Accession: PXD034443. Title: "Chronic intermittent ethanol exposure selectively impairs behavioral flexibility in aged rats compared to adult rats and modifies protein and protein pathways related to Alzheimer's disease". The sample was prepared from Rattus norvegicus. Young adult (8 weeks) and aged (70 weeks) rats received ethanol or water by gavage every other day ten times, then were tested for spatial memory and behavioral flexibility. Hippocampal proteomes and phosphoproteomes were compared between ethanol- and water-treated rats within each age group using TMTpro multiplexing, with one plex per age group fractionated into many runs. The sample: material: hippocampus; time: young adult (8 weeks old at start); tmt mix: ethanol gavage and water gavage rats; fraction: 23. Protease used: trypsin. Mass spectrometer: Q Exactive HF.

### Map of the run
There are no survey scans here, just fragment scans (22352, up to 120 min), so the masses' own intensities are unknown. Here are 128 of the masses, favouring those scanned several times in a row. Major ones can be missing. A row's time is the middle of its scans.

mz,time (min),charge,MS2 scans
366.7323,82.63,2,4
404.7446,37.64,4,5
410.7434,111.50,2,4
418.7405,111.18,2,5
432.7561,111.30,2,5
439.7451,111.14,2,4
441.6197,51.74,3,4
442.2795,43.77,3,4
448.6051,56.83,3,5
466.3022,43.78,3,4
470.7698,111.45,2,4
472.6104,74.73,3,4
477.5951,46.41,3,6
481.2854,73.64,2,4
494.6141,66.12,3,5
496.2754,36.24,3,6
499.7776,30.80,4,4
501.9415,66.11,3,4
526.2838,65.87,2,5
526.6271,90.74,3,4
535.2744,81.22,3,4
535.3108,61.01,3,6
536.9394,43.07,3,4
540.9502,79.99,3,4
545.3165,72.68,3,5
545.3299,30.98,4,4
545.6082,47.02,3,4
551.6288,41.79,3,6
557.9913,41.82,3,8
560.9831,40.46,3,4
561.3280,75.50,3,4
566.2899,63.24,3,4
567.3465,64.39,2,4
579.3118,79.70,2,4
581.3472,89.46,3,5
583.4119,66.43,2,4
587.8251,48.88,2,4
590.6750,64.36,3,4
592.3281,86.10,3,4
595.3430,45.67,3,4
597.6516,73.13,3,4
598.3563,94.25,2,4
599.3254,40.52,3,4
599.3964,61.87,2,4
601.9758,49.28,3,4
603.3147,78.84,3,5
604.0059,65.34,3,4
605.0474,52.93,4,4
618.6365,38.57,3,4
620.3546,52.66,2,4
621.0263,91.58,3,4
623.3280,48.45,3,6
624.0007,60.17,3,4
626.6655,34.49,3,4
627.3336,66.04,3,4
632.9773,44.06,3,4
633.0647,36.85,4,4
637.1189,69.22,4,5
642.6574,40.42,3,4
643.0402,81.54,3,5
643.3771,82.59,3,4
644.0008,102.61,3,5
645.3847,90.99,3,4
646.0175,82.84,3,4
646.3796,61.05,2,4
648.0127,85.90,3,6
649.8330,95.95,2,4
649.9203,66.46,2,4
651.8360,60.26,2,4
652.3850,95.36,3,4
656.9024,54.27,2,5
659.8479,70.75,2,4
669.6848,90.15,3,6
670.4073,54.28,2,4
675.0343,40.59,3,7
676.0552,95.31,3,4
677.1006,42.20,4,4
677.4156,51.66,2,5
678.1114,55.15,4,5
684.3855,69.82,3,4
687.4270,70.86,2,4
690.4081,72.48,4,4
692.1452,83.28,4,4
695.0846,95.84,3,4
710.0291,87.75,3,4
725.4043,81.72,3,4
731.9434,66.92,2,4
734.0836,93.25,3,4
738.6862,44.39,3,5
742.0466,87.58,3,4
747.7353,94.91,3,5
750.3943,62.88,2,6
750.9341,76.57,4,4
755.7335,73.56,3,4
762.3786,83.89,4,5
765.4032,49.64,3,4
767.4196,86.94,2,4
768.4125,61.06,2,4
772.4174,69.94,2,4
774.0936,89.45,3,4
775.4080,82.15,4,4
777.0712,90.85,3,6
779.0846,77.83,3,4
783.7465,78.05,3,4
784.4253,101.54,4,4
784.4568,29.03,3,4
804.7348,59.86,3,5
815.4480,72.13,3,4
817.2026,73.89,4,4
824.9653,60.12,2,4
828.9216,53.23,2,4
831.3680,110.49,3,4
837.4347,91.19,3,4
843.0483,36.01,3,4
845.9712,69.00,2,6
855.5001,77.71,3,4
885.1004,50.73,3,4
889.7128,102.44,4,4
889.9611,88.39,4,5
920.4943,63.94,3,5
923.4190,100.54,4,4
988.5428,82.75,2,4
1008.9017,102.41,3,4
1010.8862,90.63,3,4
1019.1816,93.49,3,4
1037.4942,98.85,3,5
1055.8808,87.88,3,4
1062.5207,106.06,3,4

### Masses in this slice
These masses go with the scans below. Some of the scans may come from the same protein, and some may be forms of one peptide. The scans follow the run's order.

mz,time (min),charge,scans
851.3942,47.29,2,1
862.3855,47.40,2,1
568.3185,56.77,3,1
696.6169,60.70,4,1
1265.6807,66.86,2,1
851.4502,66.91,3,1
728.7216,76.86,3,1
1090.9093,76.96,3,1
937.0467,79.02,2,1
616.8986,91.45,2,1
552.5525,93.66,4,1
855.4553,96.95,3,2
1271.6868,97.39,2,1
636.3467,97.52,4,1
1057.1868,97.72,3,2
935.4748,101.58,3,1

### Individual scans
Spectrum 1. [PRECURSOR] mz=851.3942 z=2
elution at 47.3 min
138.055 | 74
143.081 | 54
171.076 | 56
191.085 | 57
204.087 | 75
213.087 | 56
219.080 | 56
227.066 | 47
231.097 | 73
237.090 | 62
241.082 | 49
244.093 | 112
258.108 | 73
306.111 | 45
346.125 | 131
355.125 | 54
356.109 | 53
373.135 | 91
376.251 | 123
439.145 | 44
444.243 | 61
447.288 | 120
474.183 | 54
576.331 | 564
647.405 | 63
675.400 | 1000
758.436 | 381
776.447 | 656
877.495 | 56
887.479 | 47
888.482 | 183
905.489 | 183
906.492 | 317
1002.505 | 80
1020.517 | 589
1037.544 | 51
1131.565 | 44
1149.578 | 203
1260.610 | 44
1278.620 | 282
Proposed peptides:
1) [+304.2071]-AAEVTEDQETSMS (prob. 98%)
Protein: Caytaxin (Atcay, Q1M168)
Fragment matches: 237.090 = y2 +MS; 376.251 = b1 +[+304.2071]-A; 447.288 = b2 +A; 576.331 = b3 +E; 675.400 = b4 +V; 776.447 = b5 +T; 905.489 = b6 +E; 1020.517 = b7 +D; 219.080 = y2-H2O; 306.111 = y3-H2O; 758.436 = b5-H2O; 887.479 = b6-H2O; 1002.505 = b7-H2O; 647.405 = a4; 877.495 = a6; 213.087 = int TE-H2O; 231.097 = int TE; 244.093 = int DQ; 258.108 = int QE; 346.125 = int TED; 355.125 = int EDQ-H2O; 373.135 = int EDQ; 474.183 = int TEDQ

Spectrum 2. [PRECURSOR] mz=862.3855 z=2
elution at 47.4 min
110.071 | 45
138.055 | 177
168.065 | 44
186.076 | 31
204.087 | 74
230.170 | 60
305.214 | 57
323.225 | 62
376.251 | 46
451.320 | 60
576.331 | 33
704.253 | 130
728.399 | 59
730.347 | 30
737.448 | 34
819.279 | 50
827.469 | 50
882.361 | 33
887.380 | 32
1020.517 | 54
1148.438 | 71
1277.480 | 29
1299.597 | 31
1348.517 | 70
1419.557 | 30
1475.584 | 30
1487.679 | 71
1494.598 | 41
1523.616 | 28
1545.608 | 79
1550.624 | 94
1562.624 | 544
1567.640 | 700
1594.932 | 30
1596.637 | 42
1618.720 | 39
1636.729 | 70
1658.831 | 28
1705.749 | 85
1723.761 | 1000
Proposed peptides:
1) [+304.2071]-AAEVTEDQETSMS with a sodium ion in place of a proton (+21.982 Da); the site is not settled (prob. 40%)
2) other (prob. 60%)
Protein: Caytaxin (Atcay, Q1M168), if the peptide is right
Fragment matches: 704.253 = y6; 819.279 = y7 +D; 1148.438 = y10 +VTE; 1277.480 = y11 +E; 1348.517 = y12 +A; 376.251 = b1 +[+304.2071]-A; 576.331 = b3 +AE; 1020.517 = b7; 1299.597 = b9 +QE[+21.9819]; 1487.679 = b11 +TS; 1618.720 = b12 +M; 1723.761 = parent; 305.214 = cleaved tag

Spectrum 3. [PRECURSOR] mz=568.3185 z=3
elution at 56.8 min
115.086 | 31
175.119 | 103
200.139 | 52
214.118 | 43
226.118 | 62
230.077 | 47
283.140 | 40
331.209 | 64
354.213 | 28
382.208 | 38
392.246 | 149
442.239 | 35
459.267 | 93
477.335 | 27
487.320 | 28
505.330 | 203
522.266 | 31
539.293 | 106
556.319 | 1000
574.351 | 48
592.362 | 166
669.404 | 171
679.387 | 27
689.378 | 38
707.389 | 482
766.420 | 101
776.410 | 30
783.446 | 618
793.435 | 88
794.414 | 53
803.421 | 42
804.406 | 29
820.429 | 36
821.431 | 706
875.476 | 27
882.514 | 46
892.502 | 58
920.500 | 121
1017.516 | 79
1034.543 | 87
Proposed peptides:
1) [+304.2071]-SLSDNVNLPQGVR (prob. 99%)
Protein: Serine/threonine-protein kinase DCLK2 (Dclk2, Q5MPA9)
Fragment matches: 175.119 = y1 +R; 331.209 = y3 +GV; 459.267 = y4 +Q; 556.319 = y5 +P; 669.404 = y6 +L; 783.446 = y7 +N; 882.514 = y8 +V; 392.246 = b1 +[+304.2071]-S; 505.330 = b2 +L; 592.362 = b3 +S; 707.389 = b4 +D; 821.431 = b5 +N; 920.500 = b6 +V; 1034.543 = b7 +N; 442.239 = y4-NH3; 539.293 = y5-NH3; 766.420 = y7-NH3; 487.320 = b2-H2O; 574.351 = b3-H2O; 689.378 = b4-H2O; 803.421 = b5-H2O; 804.406 = b5-NH3; 1017.516 = b7-NH3; 477.335 = a2; 793.435 = a5; 892.502 = a6; 214.118 = int NV; 226.118 = int PQ; 230.077 = int DN; 283.140 = int PQG; 382.208 = int PQGV

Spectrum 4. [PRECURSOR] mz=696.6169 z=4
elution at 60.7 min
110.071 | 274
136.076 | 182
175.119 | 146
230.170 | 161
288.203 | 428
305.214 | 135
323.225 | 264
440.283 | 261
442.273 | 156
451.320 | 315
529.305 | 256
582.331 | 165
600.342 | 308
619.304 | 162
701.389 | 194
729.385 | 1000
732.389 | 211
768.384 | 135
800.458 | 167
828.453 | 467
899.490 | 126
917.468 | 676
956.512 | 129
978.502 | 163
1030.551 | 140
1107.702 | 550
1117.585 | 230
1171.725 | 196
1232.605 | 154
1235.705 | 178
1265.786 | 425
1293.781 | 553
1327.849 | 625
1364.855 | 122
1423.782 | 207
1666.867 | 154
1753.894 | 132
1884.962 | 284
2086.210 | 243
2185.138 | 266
Proposed peptides: not identified

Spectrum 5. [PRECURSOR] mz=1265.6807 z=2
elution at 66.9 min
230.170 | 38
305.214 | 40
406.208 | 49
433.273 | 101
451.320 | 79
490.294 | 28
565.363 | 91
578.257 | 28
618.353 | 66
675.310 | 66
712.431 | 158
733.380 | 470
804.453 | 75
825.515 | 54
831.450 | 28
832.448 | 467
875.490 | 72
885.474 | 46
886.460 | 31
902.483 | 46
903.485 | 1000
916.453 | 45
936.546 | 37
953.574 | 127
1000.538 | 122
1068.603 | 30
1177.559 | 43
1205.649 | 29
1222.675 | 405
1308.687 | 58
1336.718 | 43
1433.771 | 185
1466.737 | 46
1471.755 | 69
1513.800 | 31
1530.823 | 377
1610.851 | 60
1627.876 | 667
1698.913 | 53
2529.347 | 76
Proposed peptides:
1) [+304.2071]-QGQDVAPPPNPGDQIFNK[+304.2071] (prob. 99%)
Protein: Microtubule-associated protein RP/EB family member 3 (Mapre3, Q5XIT1)
Fragment matches: 451.320 = y1 +K[+304.2071]; 565.363 = y2 +N; 712.431 = y3 +F; 825.515 = y4 +I; 953.574 = y5 +Q; 1068.603 = y6 +D; 1222.675 = y8 +PG; 1336.718 = y9 +N; 1433.771 = y10 +P; 1530.823 = y11 +P; 1627.876 = y12 +P; 1698.913 = y13 +A; 433.273 = b1 +[+304.2071]-Q; 490.294 = b2 +G; 618.353 = b3 +Q; 733.380 = b4 +D; 832.448 = b5 +V; 903.485 = b6 +A; 1000.538 = b7 +P; 1308.687 = b10 +PPN; 936.546 = y5-NH3; 1205.649 = y8-NH3; 1513.800 = y11-NH3; 1610.851 = y12-NH3; 885.474 = b6-H2O; 886.460 = b6-NH3; 804.453 = a5; 875.490 = a6; 406.208 = int PPPN; 578.257 = int PPNPGD; 305.214 = cleaved tag

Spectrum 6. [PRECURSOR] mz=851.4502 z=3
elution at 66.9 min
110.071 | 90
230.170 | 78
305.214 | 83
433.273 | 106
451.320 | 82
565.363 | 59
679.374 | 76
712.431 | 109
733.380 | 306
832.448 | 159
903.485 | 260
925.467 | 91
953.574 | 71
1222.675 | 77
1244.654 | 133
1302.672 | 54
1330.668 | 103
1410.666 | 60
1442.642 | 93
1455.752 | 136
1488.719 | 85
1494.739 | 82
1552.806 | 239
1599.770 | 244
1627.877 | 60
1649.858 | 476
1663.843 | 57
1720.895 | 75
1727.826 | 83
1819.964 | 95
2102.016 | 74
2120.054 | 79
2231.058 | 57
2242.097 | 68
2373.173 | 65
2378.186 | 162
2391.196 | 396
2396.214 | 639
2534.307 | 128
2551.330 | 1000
Against scan 5, this peptide measures about 21.98 Da heavier. Recurring here: that scan's b1, b4, b5, b6, y1, y2, y3 and y5. Shifted by that mass: scan 5's y8 to 1244.654, y10 to 1455.752, y11 to 1552.806, y12 to 1649.858, y13 to 1720.895.
Proposed peptides:
1) [+304.2071]-QGQDVAPPPNPGDQIFNK[+304.2071] + a sodium ion in place of a proton (+21.982 Da) (site open) (prob. 90%)
Protein: Microtubule-associated protein RP/EB family member 3 (Mapre3, Q5XIT1)
Fragment matches: 451.320 = y1 +K[+304.2071]; 565.363 = y2 +N; 712.431 = y3 +F; 953.574 = y5 +QI; 1244.654 = y8 +PGD[+21.9819]; 1455.752 = y10 +PN; 1552.806 = y11 +P; 1649.858 = y12 +P; 1720.895 = y13 +A; 1819.964 = y14 +V; 2120.054 = y17 +GQD; 433.273 = b1 +[+304.2071]-Q; 733.380 = b4 +GQD; 832.448 = b5 +V; 903.485 = b6 +A; 1599.770 = b13; 1727.826 = b14 +Q; 2102.016 = b17 +IFN; 305.214 = cleaved tag

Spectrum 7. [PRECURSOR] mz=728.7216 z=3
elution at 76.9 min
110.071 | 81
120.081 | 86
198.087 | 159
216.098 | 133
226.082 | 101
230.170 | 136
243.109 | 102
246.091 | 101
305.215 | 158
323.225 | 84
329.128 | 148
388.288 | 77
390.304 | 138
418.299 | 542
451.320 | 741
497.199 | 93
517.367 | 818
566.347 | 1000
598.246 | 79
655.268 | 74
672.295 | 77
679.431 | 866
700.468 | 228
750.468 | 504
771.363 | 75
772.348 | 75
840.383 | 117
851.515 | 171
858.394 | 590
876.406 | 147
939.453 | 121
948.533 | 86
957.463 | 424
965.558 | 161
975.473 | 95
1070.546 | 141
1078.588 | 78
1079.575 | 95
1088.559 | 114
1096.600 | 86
Proposed peptides:
1) QNSTTTGVSVIMNTALDK[+304.2071] (prob. 99%)
Protein: Serine/threonine-protein kinase DCLK2 (Dclk2, Q5MPA9)
Fragment matches: 451.320 = y1 +K[+304.2071]; 566.347 = y2 +D; 679.431 = y3 +L; 750.468 = y4 +A; 851.515 = y5 +T; 965.558 = y6 +N; 1096.600 = y7 +M; 243.109 = b2 +QN; 876.406 = b9; 975.473 = b10 +V; 1088.559 = b11 +I; 948.533 = y6-NH3; 1078.588 = y7-H2O; 1079.575 = y7-NH3; 226.082 = b2-NH3; 672.295 = b7-H2O; 771.363 = b8-H2O; 772.348 = b8-NH3; 858.394 = b9-H2O; 957.463 = b10-H2O; 1070.546 = b11-H2O; 198.087 = int NT-H2O; 216.098 = int NT; 246.091 = int MN; 305.215 = cleaved tag

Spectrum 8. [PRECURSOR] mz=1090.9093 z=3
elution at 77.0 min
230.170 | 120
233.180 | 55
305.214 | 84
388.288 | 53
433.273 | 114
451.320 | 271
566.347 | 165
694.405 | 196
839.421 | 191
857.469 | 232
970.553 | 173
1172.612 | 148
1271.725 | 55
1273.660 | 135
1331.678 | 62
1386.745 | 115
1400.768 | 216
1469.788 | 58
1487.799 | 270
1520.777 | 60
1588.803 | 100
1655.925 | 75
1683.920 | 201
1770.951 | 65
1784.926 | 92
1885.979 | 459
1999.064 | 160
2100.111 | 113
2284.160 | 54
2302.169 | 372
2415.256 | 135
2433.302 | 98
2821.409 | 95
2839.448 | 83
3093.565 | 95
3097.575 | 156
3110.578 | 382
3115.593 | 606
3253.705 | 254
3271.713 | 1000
Proposed peptides: no peptide assigned

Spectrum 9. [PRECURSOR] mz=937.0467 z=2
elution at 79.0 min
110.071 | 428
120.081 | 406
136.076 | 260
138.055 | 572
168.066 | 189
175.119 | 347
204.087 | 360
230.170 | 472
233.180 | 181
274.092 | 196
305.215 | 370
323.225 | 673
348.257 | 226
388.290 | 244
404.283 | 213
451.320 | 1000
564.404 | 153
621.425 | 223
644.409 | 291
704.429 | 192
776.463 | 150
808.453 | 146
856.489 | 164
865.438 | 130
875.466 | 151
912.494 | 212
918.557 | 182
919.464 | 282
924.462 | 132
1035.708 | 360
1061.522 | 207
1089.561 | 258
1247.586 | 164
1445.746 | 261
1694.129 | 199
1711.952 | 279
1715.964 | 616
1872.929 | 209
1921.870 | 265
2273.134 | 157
Proposed peptides:
1) [+304.2071]-VVC[+57.0215]LIQNGSFK[+304.2071] (prob. 90%)
Protein: Signal recognition particle subunit SRP72 (rCG_57035, A6JCW4)
Fragment matches: 451.320 = y1 +K[+304.2071]; 856.489 = y5; 404.283 = b1 +[+304.2071]-V; 776.463 = b4 +VC[+57.0215]L; 120.081 = imm F; 305.215 = cleaved tag

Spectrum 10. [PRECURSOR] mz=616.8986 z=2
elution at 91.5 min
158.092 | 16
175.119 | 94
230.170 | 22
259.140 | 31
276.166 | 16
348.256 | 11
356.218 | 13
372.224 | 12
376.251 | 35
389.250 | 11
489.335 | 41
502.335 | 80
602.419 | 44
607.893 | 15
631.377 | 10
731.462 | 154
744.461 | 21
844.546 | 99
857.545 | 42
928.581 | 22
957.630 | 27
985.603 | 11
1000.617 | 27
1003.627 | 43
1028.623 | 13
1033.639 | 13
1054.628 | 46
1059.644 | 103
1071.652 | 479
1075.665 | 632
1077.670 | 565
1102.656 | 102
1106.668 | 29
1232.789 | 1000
Proposed peptides:
1) [+304.2071]-ALLELLTR (prob. 90%)
Fragment matches: 175.119 = y1 +R; 276.166 = y2 +T; 389.250 = y3 +L; 502.335 = y4 +L; 631.377 = y5 +E; 744.461 = y6 +L; 857.545 = y7 +L; 376.251 = b1 +[+304.2071]-A; 489.335 = b2 +L; 602.419 = b3 +L; 731.462 = b4 +E; 844.546 = b5 +L; 957.630 = b6 +L; 158.092 = y1-NH3; 259.140 = y2-NH3; 372.224 = y3-NH3; 348.256 = a1; 607.893 = parent-H2O²⁺; 1232.789 = parent

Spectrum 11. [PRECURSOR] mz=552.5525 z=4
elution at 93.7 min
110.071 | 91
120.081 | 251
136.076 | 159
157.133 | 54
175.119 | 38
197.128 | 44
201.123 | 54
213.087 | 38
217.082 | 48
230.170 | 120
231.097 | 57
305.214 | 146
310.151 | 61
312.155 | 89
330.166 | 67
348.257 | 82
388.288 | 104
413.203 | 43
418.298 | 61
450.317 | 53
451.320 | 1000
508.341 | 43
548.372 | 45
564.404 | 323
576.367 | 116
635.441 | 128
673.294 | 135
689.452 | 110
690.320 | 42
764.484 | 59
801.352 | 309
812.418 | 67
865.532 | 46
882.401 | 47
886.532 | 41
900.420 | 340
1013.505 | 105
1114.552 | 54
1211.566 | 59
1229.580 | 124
Proposed peptides:
1) TAHSFEQVLTDITEAIK[+304.2071] (prob. 99%)
Protein: Serine/threonine-protein kinase DCLK2 (Dclk2, Q5MPA9) (or a close relative)
Fragment matches: 451.320 = y1 +K[+304.2071]; 564.404 = y2 +I; 635.441 = y3 +A; 764.484 = y4 +E; 865.532 = y5 +T; 310.151 = b3 +TAH; 673.294 = b6 +SFE; 801.352 = b7 +Q; 900.420 = b8 +V; 1013.505 = b9 +L; 1114.552 = b10 +T; 1229.580 = b11 +D; 1211.566 = b11-H2O; 213.087 = int TE-H2O; 217.082 = int TD; 231.097 = int TE; 312.155 = int LTD-H2O; 330.166 = int LTD; 110.071 = imm H; 120.081 = imm F; 305.214 = cleaved tag

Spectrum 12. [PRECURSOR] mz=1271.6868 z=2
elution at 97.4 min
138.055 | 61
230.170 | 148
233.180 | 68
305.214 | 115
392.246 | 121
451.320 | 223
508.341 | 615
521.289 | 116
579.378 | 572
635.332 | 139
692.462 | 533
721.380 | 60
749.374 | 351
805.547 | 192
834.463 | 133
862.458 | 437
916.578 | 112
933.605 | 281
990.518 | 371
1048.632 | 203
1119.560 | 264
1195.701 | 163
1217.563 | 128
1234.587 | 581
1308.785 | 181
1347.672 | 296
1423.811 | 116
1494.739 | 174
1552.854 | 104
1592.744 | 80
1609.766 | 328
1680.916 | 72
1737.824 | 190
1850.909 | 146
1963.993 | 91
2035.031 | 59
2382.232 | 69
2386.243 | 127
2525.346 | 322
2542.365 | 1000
Proposed peptides:
1) [+304.2071]-SENNLQEDLFDQILAGK[+304.2071] (prob. 99%)
Protein: Serine/threonine-protein kinase DCLK2 (Dclk2, Q5MPA9)
Fragment matches: 451.320 = y1 +K[+304.2071]; 508.341 = y2 +G; 579.378 = y3 +A; 692.462 = y4 +L; 805.547 = y5 +I; 933.605 = y6 +Q; 1048.632 = y7 +D; 1195.701 = y8 +F; 1308.785 = y9 +L; 1423.811 = y10 +D; 1552.854 = y11 +E; 1680.916 = y12 +Q; 392.246 = b1 +[+304.2071]-S; 521.289 = b2 +E; 635.332 = b3 +N; 749.374 = b4 +N; 862.458 = b5 +L; 990.518 = b6 +Q; 1119.560 = b7 +E; 1234.587 = b8 +D; 1347.672 = b9 +L; 1494.739 = b10 +F; 1609.766 = b11 +D; 1737.824 = b12 +Q; 1850.909 = b13 +I; 1963.993 = b14 +L; 2035.031 = b15 +A; 916.578 = y6-NH3; 1217.563 = b8-NH3; 1592.744 = b11-NH3; 721.380 = a4; 834.463 = a5; 2542.365 = parent; 305.214 = cleaved tag

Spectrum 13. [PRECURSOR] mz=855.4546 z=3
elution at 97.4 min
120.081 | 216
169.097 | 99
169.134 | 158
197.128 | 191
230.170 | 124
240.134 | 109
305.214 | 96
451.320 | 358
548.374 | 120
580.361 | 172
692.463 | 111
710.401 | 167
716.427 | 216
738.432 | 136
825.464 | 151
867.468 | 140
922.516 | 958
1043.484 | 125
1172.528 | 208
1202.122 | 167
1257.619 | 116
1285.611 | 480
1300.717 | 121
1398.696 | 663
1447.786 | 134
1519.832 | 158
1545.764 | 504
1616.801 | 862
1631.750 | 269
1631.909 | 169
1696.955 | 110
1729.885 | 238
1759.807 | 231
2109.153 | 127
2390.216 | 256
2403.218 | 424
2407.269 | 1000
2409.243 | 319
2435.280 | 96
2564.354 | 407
Proposed peptides:
1) [+304.2071]-SENNLQEDLFDQILAGK[+304.2071] with a sodium ion in place of a proton (+21.982 Da) (unlocalised) (prob. 35%)
2) other (prob. 65%)
Protein: Serine/threonine-protein kinase DCLK2 (Dclk2, Q5MPA9), if the peptide is right
Fragment matches: 451.320 = y1 +K[+304.2071]; 692.463 = y4 +LAG; 1631.750 = b11; 1759.807 = b12 +Q; 2564.354 = parent; 120.081 = imm F; 305.214 = cleaved tag

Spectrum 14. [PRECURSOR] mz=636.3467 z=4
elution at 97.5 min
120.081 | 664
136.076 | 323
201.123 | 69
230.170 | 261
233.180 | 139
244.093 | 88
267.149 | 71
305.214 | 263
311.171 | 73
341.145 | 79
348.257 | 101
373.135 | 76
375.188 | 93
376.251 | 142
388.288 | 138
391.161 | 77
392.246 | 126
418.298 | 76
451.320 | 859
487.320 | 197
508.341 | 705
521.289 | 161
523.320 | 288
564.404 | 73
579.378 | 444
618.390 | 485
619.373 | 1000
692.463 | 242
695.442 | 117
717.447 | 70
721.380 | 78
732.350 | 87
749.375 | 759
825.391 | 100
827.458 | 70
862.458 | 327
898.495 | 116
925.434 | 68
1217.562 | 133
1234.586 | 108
Same neutral mass as scan 12, in a different charge state and at about the same time. Shared peaks include that scan's b2, b4, b5, b8, y1, y2, y3 and y4.
Proposed peptides:
1) [+304.2071]-SENNLQEDLFDQILAGK[+304.2071] (prob. 99%)
Protein: Serine/threonine-protein kinase DCLK2 (Dclk2, Q5MPA9)
Fragment matches: 451.320 = y1 +K[+304.2071]; 508.341 = y2 +G; 579.378 = y3 +A; 692.463 = y4 +L; 392.246 = b1 +[+304.2071]-S; 521.289 = b2 +E; 749.375 = b4 +NN; 862.458 = b5 +L; 1234.586 = b8 +QED; 732.350 = b4-NH3; 1217.562 = b8-NH3; 721.380 = a4; 244.093 = int EN; 373.135 = int QED; 391.161 = int FDQ; 120.081 = imm F; 305.214 = cleaved tag

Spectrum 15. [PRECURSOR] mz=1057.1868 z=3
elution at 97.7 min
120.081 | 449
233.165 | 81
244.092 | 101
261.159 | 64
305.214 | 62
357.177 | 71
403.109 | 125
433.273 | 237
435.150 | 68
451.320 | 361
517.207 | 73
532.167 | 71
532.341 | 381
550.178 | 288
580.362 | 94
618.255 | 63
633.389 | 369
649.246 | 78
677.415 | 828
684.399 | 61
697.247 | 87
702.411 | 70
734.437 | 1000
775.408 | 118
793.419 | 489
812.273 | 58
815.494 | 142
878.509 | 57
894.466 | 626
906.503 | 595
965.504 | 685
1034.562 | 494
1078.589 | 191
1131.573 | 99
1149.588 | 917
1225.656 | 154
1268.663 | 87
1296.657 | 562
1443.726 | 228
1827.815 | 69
Proposed peptides:
1) [+304.2071]-QVTC[+57.0215]LQDFFGDDDVFIAC[+57.0215]GPEK[+304.2071] (prob. 99%)
Protein: Serine/threonine-protein kinase DCLK2 (Dclk2, Q5MPA9)
Fragment matches: 451.320 = y1 +K[+304.2071]; 580.362 = y2 +E; 677.415 = y3 +P; 734.437 = y4 +G; 894.466 = y5 +C[+57.0215]; 965.504 = y6 +A; 1078.589 = y7 +I; 1225.656 = y8 +F; 433.273 = b1 +[+304.2071]-Q; 532.341 = b2 +V; 633.389 = b3 +T; 793.419 = b4 +C[+57.0215]; 906.503 = b5 +L; 1034.562 = b6 +Q; 1149.588 = b7 +D; 1296.657 = b8 +F; 1443.726 = b9 +F; 775.408 = b4-H2O; 1131.573 = b7-H2O; 1827.815 = b13-H2O; 878.509 = a5; 1268.663 = a8; 233.165 = int FI-CO; 244.092 = int QD; 261.159 = int FI; 357.177 = int LQD; 403.109 = int GDDD; 435.150 = int FGDD; 517.207 = int C[+57.0215]LQD; 120.081 = imm F; 305.214 = cleaved tag

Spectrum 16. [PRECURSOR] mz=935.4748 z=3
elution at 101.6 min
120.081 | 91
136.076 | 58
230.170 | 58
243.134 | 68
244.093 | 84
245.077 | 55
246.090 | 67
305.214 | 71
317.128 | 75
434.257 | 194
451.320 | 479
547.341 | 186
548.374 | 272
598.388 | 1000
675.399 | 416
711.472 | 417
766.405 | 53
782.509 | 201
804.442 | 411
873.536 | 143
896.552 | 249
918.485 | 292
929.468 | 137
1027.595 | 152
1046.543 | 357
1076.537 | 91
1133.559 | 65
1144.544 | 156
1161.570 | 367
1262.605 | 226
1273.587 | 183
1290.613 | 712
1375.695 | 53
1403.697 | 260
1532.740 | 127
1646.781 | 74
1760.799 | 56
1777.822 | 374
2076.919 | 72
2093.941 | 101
Proposed peptides:
1) [+304.2071]-ELQENQDEIENMMNAIFK[+304.2071] (prob. 99%)
Protein: Cohesin subunit SA (Stag2, A0A0G2K4D9)
Fragment matches: 451.320 = y1 +K[+304.2071]; 598.388 = y2 +F; 711.472 = y3 +I; 782.509 = y4 +A; 896.552 = y5 +N; 1027.595 = y6 +M; 434.257 = b1 +[+304.2071]-E; 547.341 = b2 +L; 675.399 = b3 +Q; 804.442 = b4 +E; 918.485 = b5 +N; 1046.543 = b6 +Q; 1161.570 = b7 +D; 1290.613 = b8 +E; 1403.697 = b9 +I; 1532.740 = b10 +E; 1646.781 = b11 +N; 1777.822 = b12 +M; 2093.941 = b15 +MNA; 1144.544 = b7-NH3; 1273.587 = b8-NH3; 1760.799 = b12-NH3; 2076.919 = b15-NH3; 1375.695 = a9; 929.468 = parent-H2O³⁺; 243.134 = int EI; 244.093 = int EN; 245.077 = int DE; 246.090 = int NM; 317.128 = int MNA; 120.081 = imm F; 305.214 = cleaved tag

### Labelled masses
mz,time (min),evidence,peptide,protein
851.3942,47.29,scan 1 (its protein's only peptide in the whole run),[+304.2071]-AAEVTEDQETSMS,Atcay (rests on one peptide)
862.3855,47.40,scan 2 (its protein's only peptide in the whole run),"[+304.2071]-AAEVTEDQETSMS plus a sodium ion in place of a proton (+21.982 Da), site not determined (only a guess)","Atcay, if the peptide is right (rests on one peptide)"
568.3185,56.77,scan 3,[+304.2071]-SLSDNVNLPQGVR,Dclk2
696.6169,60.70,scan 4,unassigned,-
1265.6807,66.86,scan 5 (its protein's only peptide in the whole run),[+304.2071]-QGQDVAPPPNPGDQIFNK[+304.2071],Mapre3 (rests on one peptide)
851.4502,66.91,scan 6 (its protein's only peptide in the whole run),"[+304.2071]-QGQDVAPPPNPGDQIFNK[+304.2071], carrying a sodium ion in place of a proton (+21.982 Da) at an undetermined site",Mapre3 (rests on one peptide)
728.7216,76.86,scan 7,QNSTTTGVSVIMNTALDK[+304.2071],Dclk2
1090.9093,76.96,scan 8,unassigned,-
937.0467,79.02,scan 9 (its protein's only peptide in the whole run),[+304.2071]-VVC[+57.0215]LIQNGSFK[+304.2071],Signal recognition particle subunit SRP72 (A6JCW4) (rests on one peptide)
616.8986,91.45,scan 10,[+304.2071]-ALLELLTR,-
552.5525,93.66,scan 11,TAHSFEQVLTDITEAIK[+304.2071],Dclk2 (or a close relative)
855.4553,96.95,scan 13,"[+304.2071]-SENNLQEDLFDQILAGK[+304.2071], carrying a sodium ion in place of a proton (+21.982 Da) at an undetermined site (only a guess)","Dclk2, if the peptide is right"
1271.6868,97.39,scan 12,[+304.2071]-SENNLQEDLFDQILAGK[+304.2071],Dclk2
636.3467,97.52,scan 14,[+304.2071]-SENNLQEDLFDQILAGK[+304.2071],Dclk2
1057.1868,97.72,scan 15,[+304.2071]-QVTC[+57.0215]LQDFFGDDDVFIAC[+57.0215]GPEK[+304.2071],Dclk2
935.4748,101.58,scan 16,[+304.2071]-ELQENQDEIENMMNAIFK[+304.2071],Stag2

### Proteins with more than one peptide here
- Scans 3, 7, 11, 12, 14 and 15: 5 peptides of Serine/threonine-protein kinase DCLK2 (Dclk2, Q5MPA9). These scans cover residues 109-121, 219-235, 251-272, 608-624 and 695-712 of its 767 residues. 1 of the peptides could also come from a close relative. Scan 13 may belong here too.